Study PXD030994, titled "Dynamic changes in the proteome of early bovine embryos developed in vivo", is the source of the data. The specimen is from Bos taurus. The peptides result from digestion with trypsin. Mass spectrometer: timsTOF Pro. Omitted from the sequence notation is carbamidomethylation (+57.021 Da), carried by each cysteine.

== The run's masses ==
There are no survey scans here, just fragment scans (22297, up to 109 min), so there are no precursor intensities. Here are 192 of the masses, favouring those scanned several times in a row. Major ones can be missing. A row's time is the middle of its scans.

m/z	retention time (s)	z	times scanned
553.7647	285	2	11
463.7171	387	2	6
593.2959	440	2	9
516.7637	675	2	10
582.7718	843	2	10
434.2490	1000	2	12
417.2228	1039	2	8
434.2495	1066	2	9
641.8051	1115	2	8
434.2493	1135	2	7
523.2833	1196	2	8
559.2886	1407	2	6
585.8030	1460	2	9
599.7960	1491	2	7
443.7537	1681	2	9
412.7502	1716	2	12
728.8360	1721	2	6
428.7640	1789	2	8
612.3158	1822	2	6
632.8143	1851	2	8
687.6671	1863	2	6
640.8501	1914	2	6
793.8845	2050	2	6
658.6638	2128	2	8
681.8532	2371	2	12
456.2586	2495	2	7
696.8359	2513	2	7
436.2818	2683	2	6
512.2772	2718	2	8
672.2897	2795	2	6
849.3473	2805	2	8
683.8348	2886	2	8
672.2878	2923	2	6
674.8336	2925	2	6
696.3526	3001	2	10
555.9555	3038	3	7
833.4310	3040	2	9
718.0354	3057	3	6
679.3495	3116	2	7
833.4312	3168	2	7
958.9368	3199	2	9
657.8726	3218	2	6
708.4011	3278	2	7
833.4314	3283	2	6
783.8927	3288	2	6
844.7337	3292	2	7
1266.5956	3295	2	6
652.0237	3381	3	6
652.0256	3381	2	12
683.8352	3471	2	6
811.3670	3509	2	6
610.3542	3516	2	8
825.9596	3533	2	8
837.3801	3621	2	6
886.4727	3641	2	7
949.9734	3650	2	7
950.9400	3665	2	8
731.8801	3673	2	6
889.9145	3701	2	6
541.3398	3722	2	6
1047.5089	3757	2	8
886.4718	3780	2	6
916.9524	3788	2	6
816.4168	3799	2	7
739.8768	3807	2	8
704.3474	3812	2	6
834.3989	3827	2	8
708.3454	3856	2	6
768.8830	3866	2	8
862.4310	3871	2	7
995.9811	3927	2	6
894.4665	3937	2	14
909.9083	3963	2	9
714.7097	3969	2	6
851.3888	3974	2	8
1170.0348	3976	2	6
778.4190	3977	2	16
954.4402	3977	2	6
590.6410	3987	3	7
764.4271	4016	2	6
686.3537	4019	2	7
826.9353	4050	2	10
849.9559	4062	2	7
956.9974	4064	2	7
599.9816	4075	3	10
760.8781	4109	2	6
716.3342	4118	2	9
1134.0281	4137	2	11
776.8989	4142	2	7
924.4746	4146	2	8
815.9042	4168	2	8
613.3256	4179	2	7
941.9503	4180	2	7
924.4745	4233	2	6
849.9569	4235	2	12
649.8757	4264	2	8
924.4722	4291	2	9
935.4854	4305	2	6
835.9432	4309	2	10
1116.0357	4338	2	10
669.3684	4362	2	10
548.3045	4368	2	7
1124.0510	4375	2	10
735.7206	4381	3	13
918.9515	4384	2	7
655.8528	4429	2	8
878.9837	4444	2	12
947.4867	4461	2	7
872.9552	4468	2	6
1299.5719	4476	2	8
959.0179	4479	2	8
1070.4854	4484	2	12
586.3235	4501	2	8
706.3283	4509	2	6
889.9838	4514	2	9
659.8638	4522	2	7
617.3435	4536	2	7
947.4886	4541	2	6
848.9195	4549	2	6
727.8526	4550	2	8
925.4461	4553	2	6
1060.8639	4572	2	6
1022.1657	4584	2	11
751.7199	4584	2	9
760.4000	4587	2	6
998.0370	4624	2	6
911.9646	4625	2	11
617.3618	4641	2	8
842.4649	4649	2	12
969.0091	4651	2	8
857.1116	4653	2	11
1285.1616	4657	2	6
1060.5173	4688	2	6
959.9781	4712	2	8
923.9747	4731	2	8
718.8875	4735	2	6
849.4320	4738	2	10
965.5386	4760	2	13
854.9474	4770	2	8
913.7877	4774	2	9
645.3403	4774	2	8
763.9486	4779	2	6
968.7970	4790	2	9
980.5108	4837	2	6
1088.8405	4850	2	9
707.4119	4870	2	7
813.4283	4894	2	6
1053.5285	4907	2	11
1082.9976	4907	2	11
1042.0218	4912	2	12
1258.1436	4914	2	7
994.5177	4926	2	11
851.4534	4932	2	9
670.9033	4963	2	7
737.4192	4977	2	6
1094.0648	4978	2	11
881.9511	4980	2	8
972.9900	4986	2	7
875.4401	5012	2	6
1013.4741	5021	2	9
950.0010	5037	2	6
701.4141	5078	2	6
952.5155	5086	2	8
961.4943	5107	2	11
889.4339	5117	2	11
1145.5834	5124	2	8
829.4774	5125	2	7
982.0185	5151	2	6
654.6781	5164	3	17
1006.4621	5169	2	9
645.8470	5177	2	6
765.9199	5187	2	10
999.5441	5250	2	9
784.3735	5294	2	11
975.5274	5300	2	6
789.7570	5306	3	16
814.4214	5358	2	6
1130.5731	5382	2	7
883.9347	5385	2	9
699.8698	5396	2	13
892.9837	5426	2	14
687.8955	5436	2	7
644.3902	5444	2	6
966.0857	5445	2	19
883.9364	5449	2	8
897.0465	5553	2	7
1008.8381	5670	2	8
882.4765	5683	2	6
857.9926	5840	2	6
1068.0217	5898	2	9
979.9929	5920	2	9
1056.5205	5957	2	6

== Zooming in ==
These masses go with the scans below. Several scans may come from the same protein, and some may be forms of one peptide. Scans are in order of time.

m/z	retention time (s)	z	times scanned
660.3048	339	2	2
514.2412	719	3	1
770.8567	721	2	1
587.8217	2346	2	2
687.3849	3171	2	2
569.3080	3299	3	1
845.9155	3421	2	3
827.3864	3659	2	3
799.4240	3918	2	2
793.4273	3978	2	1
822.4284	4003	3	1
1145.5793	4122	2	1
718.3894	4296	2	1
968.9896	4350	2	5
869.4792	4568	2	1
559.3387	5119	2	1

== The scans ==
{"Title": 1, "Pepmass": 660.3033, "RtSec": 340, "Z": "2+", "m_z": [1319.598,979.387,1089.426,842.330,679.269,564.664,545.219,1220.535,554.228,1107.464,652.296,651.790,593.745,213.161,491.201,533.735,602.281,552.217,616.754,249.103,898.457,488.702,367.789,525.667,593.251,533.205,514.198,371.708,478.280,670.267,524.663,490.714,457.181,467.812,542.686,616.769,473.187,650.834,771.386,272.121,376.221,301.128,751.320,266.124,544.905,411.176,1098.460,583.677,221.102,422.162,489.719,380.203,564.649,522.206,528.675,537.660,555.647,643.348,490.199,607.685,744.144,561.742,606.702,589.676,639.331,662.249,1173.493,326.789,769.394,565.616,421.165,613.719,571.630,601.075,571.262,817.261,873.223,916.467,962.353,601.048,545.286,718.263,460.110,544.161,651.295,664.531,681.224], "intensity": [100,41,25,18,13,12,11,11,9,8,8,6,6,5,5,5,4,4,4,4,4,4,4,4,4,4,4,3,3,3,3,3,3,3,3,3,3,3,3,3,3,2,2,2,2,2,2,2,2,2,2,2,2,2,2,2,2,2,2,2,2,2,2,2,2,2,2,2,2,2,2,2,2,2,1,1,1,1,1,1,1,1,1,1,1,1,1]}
Annotation:
y5 679.269
y6 842.330
y7 979.387
y7(2+) 490.199
y8 1107.464
y8(2+) 554.228
y9 1220.535
b2 213.161
b4 478.280
b6 769.394
b7 898.457
b9 1173.493
y4-H2O 533.205
y5-NH3 662.249
y7-NH3 962.353
y8-H2O 1089.426
y8-H2O(2+) 545.219
parent-H2O(2+) 651.295
parent-NH3(2+) 651.790
parent 1319.598
parent-NH3(2+) 13C 652.296
Best match: VLQHYQECDK
Certainty: secure
Runners-up: none in contention

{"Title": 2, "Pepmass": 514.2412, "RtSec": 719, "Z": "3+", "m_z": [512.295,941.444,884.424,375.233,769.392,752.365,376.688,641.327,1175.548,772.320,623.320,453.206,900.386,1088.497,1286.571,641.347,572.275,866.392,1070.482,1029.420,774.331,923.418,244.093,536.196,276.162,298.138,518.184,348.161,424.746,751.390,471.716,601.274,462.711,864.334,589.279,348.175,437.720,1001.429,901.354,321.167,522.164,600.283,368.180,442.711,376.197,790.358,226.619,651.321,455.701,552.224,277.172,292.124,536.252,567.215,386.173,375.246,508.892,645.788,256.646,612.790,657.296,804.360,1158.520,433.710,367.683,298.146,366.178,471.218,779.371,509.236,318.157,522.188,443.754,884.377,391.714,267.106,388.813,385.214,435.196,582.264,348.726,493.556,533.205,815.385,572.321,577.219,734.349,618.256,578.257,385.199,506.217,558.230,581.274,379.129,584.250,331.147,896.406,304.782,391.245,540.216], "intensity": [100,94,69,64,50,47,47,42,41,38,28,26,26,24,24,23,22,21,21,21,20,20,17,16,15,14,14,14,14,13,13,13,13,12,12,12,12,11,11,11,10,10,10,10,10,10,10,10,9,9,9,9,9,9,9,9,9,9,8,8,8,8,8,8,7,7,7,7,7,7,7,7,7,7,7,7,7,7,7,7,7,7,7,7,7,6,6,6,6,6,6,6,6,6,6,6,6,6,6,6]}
Annotation:
y2 276.162
y3 375.233
y4 512.295
y4(2+) 256.646
y5 641.327
y5(2+) 321.167
y6 769.392
y6(2+) 385.199
y7 884.424
y7(2+) 442.711
y8 941.444
y8(2+) 471.218
y9 1088.497
y10 1175.548
b3 366.178
b4 453.206
b5 600.283
b6 657.296
b7 772.320
b8 900.386
b9 1029.420
y5-H2O 623.320
y6-H2O 751.390
y6-NH3 752.365
y6-H2O(2+) 376.197
y6-NH3(2+) 376.688
y7-H2O 866.392
y7-H2O(2+) 433.710
y8-H2O 923.418
y8-NH3(2+) 462.711
y9-H2O 1070.482
y9-NH3(2+) 536.252
y10-NH3 1158.520
y11-H2O 1286.571
b3-H2O 348.161
b4-H2O 435.196
b5-H2O 582.264
b9-H2O(2+) 506.217
a5 572.275
a9 1001.429
int(DQ) 244.093
int(EH) 267.106
Best match: HVESFGDQEHVTR
Certainty: secure
Runners-up: none in contention

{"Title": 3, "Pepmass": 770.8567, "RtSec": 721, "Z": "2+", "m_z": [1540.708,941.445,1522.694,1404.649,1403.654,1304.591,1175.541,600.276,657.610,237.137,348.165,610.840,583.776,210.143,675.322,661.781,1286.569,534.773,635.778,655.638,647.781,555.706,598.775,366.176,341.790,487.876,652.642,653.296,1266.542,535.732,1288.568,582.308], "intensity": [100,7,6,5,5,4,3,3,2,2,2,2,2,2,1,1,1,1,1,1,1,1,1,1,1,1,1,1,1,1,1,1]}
The same neutral mass as scan 2, in a different charge state and at about the same time. Shared peaks include that scan's b3, b5, y8 and y10.
Annotation:
y8 941.445
y10 1175.541
y11 1304.591
y12 1403.654
b2 237.137
b3 366.176
b5 600.276
y11-H2O 1286.569
b3-H2O 348.165
parent 1540.708
y12 13C 1404.649
Best match: HVESFGDQEHVTR
Certainty: probable
Runners-up: none in contention

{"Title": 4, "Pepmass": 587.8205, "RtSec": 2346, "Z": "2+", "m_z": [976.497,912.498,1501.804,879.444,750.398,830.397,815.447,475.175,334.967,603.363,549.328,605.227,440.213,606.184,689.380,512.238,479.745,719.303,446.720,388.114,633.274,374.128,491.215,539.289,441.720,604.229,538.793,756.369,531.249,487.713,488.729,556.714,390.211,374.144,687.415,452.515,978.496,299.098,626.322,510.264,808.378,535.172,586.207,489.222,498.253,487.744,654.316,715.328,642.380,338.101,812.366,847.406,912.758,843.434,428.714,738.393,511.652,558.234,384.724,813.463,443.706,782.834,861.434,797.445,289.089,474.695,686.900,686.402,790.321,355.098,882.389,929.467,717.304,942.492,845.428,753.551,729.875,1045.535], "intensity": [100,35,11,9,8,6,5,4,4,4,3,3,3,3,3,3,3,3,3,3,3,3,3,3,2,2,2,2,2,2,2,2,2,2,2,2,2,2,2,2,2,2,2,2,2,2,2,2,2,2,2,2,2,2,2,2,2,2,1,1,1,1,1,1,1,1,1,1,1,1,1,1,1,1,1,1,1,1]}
Annotation:
y5 603.363
y6 750.398
y7 879.444
y8 976.497
y7-CH4SO 815.447
y7-H2O 861.434
y8-CH4SO 912.498
y8-H2O(2+) 479.745
int(M(ox)TEL) 491.215
int(PEM(ox)TE) 604.229
Best match: VVPEM(ox)TELLK
Certainty: probable
Runners-up: none in contention

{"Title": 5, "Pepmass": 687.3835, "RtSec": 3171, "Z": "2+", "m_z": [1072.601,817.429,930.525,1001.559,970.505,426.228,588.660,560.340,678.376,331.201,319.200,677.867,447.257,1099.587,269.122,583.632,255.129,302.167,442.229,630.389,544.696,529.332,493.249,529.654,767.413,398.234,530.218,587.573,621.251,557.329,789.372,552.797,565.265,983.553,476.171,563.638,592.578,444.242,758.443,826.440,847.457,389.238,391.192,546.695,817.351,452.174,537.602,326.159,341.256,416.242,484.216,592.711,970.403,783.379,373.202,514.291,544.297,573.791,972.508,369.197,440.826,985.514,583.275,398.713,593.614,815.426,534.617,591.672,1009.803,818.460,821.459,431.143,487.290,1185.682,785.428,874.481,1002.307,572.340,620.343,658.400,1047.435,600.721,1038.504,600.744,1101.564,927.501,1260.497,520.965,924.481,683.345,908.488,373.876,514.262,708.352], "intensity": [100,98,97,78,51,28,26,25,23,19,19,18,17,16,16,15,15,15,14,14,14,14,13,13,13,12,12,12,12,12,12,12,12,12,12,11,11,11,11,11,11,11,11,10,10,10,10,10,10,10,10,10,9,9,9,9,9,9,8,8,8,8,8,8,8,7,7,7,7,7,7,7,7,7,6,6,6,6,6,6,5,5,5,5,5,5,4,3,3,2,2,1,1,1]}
Annotation:
y3 319.200
y4 447.257
y5 560.340
y7 817.429
y8 930.525
y9 1001.559
y10 1072.601
y11 1185.682
b3 302.167
b4 373.202
b5 444.242
b6 557.329
b9 927.501
y9-H2O 983.553
b5-H2O 426.228
a6 529.332
parent-H2O(2+) 678.376
int(ALEQ) 442.229
Best match: TSLAALEQIQTAK
Certainty: secure
Runners-up: none in contention

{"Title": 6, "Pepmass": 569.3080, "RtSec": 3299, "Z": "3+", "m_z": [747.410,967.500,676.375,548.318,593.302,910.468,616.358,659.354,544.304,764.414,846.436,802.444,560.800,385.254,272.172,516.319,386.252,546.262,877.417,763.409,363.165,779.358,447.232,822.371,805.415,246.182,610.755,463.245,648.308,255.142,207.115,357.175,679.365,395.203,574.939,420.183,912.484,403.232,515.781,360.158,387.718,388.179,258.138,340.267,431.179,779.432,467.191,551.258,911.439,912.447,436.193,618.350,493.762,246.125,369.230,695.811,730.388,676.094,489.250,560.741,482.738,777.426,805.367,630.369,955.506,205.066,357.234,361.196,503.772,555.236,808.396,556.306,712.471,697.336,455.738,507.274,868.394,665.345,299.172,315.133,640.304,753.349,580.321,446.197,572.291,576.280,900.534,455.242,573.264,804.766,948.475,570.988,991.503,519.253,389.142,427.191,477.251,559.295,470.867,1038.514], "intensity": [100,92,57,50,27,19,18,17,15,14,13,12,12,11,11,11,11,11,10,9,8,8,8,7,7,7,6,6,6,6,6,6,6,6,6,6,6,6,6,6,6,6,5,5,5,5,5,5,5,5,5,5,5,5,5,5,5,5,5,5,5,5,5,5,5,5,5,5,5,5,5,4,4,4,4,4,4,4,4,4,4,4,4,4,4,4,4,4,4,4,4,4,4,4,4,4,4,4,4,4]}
Annotation: no assignments
Best match: not identified

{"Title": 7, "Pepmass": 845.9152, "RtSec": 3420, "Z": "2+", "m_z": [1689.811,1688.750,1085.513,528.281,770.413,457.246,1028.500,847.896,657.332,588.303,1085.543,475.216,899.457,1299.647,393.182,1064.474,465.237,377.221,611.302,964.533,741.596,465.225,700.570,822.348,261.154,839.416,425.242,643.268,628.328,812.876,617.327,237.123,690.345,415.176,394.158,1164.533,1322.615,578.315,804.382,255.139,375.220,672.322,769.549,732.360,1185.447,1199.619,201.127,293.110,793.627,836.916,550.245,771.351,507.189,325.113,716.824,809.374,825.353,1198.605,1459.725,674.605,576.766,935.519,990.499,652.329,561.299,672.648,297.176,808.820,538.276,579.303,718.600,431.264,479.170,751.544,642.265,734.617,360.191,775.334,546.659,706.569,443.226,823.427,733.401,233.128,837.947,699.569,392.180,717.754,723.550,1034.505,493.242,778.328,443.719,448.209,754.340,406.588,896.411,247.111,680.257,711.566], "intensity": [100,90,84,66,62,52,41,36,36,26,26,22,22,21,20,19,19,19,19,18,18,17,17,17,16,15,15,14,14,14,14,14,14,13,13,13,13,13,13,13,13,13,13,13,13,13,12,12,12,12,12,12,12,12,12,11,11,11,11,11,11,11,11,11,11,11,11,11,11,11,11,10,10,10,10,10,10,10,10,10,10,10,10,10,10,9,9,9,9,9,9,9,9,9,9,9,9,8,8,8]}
Annotation:
y4 457.246
y5 528.281
y6 657.332
y7 770.413
y8 899.457
y9 1028.500
y10 1085.513
y11 1198.605
y12 1299.647
b3 392.180
b9 1034.505
b4-H2O 475.216
b5-H2O 588.303
a2 201.127
parent-H2O(2+) 836.916
int(EYT) 394.158
y11 13C 1199.619
Best match: VEYTLGEELEAPGQR
Certainty: secure
Runners-up: none in contention

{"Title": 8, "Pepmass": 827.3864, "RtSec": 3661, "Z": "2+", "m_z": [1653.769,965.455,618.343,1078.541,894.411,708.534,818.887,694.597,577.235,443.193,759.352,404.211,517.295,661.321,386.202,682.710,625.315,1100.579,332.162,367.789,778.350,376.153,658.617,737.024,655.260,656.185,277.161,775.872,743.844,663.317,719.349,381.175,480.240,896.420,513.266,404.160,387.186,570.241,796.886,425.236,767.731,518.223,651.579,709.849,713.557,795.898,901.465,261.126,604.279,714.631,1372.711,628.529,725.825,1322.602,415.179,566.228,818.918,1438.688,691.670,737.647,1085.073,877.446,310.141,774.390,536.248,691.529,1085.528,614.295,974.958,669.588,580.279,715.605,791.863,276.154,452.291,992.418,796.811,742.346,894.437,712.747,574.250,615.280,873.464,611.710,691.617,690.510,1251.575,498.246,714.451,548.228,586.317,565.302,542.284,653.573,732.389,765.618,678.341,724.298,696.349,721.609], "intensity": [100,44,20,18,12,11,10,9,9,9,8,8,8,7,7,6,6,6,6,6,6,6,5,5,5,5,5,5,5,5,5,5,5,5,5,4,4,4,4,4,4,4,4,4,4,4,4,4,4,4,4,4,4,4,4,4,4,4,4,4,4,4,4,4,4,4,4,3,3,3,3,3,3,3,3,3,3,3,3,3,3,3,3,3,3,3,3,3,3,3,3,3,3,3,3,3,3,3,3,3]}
Annotation:
y2 276.154
y3 404.211
y4 517.295
y5 618.343
y7 894.411
y8 965.455
y9 1078.541
y11 1322.602
y13(2+) 791.863
b3 332.162
y3-H2O 386.202
y3-NH3 387.186
b6-CH4SO 625.315
b7-CH4SO 696.349
b7-H2O 742.346
parent 1653.769
int(M(ox)LD) 376.153
Best match: AM(ox)LDELAM(ox)ETLQEK
Certainty: secure
Runners-up: none in contention

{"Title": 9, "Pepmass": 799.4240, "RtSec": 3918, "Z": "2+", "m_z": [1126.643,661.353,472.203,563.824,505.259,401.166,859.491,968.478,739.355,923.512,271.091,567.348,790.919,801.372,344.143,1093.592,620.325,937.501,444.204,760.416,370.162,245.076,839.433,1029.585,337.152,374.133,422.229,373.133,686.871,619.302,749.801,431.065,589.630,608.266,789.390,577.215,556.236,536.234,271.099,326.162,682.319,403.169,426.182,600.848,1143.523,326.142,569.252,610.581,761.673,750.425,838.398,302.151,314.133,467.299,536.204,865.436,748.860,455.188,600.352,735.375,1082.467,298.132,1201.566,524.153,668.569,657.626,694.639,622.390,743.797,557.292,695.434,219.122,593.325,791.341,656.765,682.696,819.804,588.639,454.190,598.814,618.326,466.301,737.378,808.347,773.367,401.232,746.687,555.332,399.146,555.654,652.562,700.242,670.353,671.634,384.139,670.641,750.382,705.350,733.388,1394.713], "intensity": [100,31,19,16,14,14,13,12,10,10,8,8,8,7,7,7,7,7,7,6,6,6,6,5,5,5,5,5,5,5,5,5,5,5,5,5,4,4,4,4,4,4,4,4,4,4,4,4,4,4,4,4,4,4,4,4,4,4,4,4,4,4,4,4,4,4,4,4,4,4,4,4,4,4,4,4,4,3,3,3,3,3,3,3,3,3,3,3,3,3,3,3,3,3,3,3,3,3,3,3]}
Annotation:
y5 505.259
y7 661.353
y8 760.416
y9 859.491
y11 1029.585
y12 1126.643
y12(2+) 563.824
b2 245.076
b3 344.143
b4 401.166
b5 472.203
b6 569.252
b8 739.355
b10 937.501
b12 1093.592
b15 1394.713
y16-NH3(2+) 733.388
b5-H2O 454.190
b7-H2O 608.266
a5 444.204
parent-NH3(2+) 790.919
int(PGIVV) 466.301
Best match: DEVGAPGIVVGVSVDGK
Certainty: secure
Runners-up: none in contention

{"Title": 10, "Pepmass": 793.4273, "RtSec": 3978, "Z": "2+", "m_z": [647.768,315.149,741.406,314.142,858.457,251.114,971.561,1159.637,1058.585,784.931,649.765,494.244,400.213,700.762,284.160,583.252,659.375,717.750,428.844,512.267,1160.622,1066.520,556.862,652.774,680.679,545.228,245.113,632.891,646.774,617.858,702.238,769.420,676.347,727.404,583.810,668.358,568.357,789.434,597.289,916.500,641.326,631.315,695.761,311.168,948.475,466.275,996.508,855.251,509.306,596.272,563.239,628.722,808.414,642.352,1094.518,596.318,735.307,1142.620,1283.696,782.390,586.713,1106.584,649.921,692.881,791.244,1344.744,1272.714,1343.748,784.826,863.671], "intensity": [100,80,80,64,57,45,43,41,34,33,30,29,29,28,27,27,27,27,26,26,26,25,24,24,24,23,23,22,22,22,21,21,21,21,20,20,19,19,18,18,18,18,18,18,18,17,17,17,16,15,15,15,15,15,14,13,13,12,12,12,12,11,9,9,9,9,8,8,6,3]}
Annotation:
y6 659.375
y8 858.457
y9 971.561
y10 1058.585
y11 1159.637
y12 1272.714
y13 1343.748
b3 314.142
y6-NH3 642.352
y7-H2O 769.420
y11-NH3 1142.620
y14-H2O(2+) 727.404
b6-H2O 597.289
b8-NH3 782.390
parent-NH3(2+) 784.931
y13 13C 1344.744
Best match: NQALTSLAQEAQALK
Certainty: secure
Runners-up: none in contention

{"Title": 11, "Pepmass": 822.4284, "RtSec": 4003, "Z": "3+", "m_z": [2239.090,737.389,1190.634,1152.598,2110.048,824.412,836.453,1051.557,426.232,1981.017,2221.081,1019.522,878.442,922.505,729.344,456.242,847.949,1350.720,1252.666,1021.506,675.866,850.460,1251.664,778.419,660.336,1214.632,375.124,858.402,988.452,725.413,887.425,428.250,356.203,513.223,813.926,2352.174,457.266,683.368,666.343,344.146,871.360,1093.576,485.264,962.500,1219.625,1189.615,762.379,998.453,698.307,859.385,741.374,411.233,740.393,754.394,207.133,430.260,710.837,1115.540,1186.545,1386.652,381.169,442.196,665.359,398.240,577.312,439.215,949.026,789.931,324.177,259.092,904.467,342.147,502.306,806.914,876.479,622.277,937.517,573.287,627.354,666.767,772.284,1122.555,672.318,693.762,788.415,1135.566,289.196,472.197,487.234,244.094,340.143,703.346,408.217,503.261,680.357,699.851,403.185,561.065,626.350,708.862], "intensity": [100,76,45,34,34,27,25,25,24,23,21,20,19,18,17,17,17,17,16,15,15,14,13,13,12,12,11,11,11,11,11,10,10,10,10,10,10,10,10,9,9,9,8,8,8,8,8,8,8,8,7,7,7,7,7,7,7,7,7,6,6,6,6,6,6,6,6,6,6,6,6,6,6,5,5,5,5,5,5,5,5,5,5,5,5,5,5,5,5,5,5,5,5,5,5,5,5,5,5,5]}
Annotation:
y6 737.389
y7 836.453
y8 937.517
y9 1051.557
y10 1152.598
y11 1251.664
y11(2+) 626.350
y12 1350.720
y12(2+) 675.866
y13(2+) 725.413
y14(2+) 789.931
y18 1981.017
y19 2110.048
y20 2239.090
y21 2352.174
b4 485.264
b8 887.425
b10 1115.540
b11 1214.632
y10-NH3 1135.566
y20-H2O 2221.081
b7-H2O 754.394
b9-H2O 998.453
a4 457.266
int(EE) 259.092
int(DEV) 344.146
y11 13C 1252.666
Best match: LIEESSIDEVVVTNTVPHEVQK
Certainty: secure
Runners-up: none in contention
Probable co-eluting peptide: APSVATVGSICDLNLK, charge 2, m/z 822.93; its peaks: b5 426.232, b8 683.368, y6 762.379, y8 962.500, y9 1019.522, y11 1219.625

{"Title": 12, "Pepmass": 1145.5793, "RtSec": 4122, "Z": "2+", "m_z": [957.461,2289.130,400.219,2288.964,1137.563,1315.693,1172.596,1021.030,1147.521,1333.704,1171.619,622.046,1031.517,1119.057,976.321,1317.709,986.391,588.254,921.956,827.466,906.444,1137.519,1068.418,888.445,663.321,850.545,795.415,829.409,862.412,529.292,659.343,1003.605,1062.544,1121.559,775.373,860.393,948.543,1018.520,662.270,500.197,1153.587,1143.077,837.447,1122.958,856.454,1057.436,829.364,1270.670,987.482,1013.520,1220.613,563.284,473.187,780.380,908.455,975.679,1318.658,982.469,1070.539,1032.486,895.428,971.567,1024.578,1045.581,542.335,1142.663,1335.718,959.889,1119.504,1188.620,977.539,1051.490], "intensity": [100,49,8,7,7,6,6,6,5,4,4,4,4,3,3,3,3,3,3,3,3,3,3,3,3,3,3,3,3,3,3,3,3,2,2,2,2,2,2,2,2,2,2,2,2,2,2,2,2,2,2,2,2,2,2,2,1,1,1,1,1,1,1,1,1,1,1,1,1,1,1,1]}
Annotation:
y9 957.461
y10 1070.539
y11 1171.619
y12 1270.670
b4 400.219
b5 563.284
b8 906.444
b11 1220.613
b12 1333.704
y5-NH3 588.254
y11-H2O 1153.587
b7-H2O 775.373
b8-H2O 888.445
b12-H2O 1315.693
Best match: TQGLYETINVTIPPGTQSDQK
Certainty: probable
Runners-up: none in contention

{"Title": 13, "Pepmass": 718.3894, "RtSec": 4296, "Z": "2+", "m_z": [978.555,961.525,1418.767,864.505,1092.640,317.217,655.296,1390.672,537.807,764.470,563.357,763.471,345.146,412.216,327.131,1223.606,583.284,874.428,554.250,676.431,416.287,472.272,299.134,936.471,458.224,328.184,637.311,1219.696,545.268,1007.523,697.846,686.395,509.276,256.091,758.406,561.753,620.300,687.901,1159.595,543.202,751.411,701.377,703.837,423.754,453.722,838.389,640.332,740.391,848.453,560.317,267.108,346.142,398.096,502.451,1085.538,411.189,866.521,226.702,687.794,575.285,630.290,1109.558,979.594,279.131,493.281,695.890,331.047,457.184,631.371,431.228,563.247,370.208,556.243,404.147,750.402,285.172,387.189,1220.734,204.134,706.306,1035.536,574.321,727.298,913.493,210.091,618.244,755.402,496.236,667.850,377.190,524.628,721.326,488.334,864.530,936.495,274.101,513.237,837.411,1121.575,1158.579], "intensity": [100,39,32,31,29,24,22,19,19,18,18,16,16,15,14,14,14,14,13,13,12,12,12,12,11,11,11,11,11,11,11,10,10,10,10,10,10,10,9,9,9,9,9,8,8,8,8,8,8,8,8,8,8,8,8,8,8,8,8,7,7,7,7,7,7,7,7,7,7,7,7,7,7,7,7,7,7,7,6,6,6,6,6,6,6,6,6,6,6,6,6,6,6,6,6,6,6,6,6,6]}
Annotation:
y2 204.134
y3 317.217
y4 416.287
y5 563.357
y6 676.431
y7 763.471
y8 864.530
y9 978.555
y12 1219.696
b3 274.101
b4 345.146
b5 458.224
y8-H2O(2+) 423.754
y9-NH3 961.525
y10-NH3(2+) 537.807
b3-H2O 256.091
b4-H2O 327.131
b6-H2O 554.250
b7-H2O 655.296
Best match: ESGAINTSLFVLGK
Certainty: secure
Runners-up: none in contention

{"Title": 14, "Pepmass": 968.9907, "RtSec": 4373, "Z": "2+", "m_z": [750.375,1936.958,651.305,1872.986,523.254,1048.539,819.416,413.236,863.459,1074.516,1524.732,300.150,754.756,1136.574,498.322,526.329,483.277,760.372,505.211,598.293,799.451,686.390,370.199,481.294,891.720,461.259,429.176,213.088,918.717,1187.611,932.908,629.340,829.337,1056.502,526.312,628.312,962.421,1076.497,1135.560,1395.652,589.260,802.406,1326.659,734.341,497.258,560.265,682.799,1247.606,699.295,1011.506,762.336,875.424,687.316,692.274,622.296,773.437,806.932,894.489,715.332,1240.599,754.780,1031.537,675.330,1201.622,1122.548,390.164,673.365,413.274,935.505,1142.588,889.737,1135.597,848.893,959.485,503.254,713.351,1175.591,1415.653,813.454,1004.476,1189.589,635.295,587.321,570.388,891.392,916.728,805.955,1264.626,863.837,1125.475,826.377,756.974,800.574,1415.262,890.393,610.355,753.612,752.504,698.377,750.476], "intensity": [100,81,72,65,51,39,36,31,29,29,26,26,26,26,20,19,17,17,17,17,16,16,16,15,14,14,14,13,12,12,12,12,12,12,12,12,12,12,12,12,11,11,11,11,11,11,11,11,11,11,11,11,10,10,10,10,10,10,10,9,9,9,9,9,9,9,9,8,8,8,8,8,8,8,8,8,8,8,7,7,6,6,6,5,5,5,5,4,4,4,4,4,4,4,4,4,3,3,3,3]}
Annotation:
y5 523.254
y6 651.305
y7 750.375
y8 863.459
y10 1048.539
y11 1135.560
y12 1264.626
y14 1524.732
y15(2+) 819.416
b3 300.150
b4 413.236
b5 526.329
b6 673.365
b7 802.406
b10 1074.516
b11 1187.611
y10-NH3 1031.537
y12-NH3 1247.606
b10-H2O 1056.502
parent 1936.958
int(LLM(ox)E) 503.254
Best match: ALDLLM(ox)ESNAIVQSM(ox)AAK
Certainty: secure
Runners-up: none in contention

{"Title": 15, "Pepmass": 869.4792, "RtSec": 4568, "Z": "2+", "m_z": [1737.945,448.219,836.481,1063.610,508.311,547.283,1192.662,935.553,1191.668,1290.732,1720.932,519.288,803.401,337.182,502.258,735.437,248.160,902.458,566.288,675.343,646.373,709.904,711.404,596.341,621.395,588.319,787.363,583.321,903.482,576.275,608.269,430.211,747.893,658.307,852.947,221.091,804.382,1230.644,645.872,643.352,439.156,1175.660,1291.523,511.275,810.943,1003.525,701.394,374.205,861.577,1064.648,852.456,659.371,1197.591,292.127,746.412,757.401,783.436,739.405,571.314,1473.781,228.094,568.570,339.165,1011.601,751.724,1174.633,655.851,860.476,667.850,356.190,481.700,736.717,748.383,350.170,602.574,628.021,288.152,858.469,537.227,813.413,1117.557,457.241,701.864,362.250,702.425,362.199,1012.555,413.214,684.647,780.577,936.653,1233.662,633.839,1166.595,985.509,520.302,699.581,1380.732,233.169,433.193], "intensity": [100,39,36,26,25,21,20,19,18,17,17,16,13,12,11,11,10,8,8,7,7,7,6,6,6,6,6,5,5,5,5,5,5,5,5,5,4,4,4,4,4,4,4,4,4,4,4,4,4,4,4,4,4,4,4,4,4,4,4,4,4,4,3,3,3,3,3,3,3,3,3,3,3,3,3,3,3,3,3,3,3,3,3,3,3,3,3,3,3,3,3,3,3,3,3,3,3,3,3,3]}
Annotation:
y2 248.160
y4 508.311
y5 621.395
y6 735.437
y7 836.481
y8 935.553
y9 1063.610
y10 1191.668
y10(2+) 596.341
y11 1290.732
y11(2+) 645.872
y12(2+) 709.904
b2 221.091
b4 448.219
b5 547.283
b6 675.343
b7 803.401
b9 1003.525
b10 1117.557
b11 1230.644
y10-NH3 1174.633
y12-NH3(2+) 701.394
b4-H2O 430.211
b9-H2O 985.509
a5 519.288
parent-H2O(2+) 860.476
parent 1737.945
int(QVQ) 356.190
int(QQVT) 457.241
y10 13C 1192.662
Best match: YGVQVQQVTNIFITK
Certainty: secure
Runners-up: none in contention

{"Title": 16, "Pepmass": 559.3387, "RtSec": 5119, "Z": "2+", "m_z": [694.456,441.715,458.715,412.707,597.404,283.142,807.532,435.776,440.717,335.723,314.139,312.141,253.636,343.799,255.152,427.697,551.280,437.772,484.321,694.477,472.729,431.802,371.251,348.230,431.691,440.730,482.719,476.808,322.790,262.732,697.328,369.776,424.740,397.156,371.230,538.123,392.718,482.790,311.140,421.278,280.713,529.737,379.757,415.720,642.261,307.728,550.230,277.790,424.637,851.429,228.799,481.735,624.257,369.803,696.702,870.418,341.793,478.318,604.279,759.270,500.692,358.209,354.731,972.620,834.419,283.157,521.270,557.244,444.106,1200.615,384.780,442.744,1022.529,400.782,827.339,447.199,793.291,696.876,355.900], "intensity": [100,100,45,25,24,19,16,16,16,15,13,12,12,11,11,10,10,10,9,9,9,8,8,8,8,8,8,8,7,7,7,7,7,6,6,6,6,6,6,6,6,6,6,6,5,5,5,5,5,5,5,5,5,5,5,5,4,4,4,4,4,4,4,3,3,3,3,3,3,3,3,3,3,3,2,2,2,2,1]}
Annotation:
y4 484.321
y5 597.404
y6 694.456
y7 807.532
b2 311.140
b4 521.270
a2 283.142
Best match: FYLPILVPR
Certainty: secure
Runners-up: none in contention

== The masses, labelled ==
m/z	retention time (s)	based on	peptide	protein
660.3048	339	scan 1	VLQHYQECDK	MTCH2
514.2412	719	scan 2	HVESFGDQEHVTR	LRPAP1
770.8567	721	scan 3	HVESFGDQEHVTR	LRPAP1
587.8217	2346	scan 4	VVPEM(ox)TELLK	ETFA
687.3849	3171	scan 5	TSLAALEQIQTAK	GRIPAP1
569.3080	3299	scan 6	unlabelled	-
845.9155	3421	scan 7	VEYTLGEELEAPGQR	EIF4G1
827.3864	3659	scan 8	AM(ox)LDELAM(ox)ETLQEK	GRIPAP1
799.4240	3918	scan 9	DEVGAPGIVVGVSVDGK	LACTB
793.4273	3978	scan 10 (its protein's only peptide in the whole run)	NQALTSLAQEAQALK	HOOK2 (rests on one peptide)
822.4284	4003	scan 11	LIEESSIDEVVVTNTVPHEVQK	PRPSAP1
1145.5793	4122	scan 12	TQGLYETINVTIPPGTQSDQK	DNAJA3
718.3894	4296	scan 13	ESGAINTSLFVLGK	KIF22
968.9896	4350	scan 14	ALDLLM(ox)ESNAIVQSM(ox)AAK	GCAT
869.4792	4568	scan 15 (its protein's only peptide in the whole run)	YGVQVQQVTNIFITK	ENPP5 (rests on one peptide)
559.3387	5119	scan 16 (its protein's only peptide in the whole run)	FYLPILVPR	GLT8D1 (rests on one peptide)

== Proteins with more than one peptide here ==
- Scans 5 and 8: 2 peptides of GRIP1 associated protein 1 (GRIPAP1, A0A3Q1N3E6). These scans cover residues 381-393 and 472-485 of its 882 residues.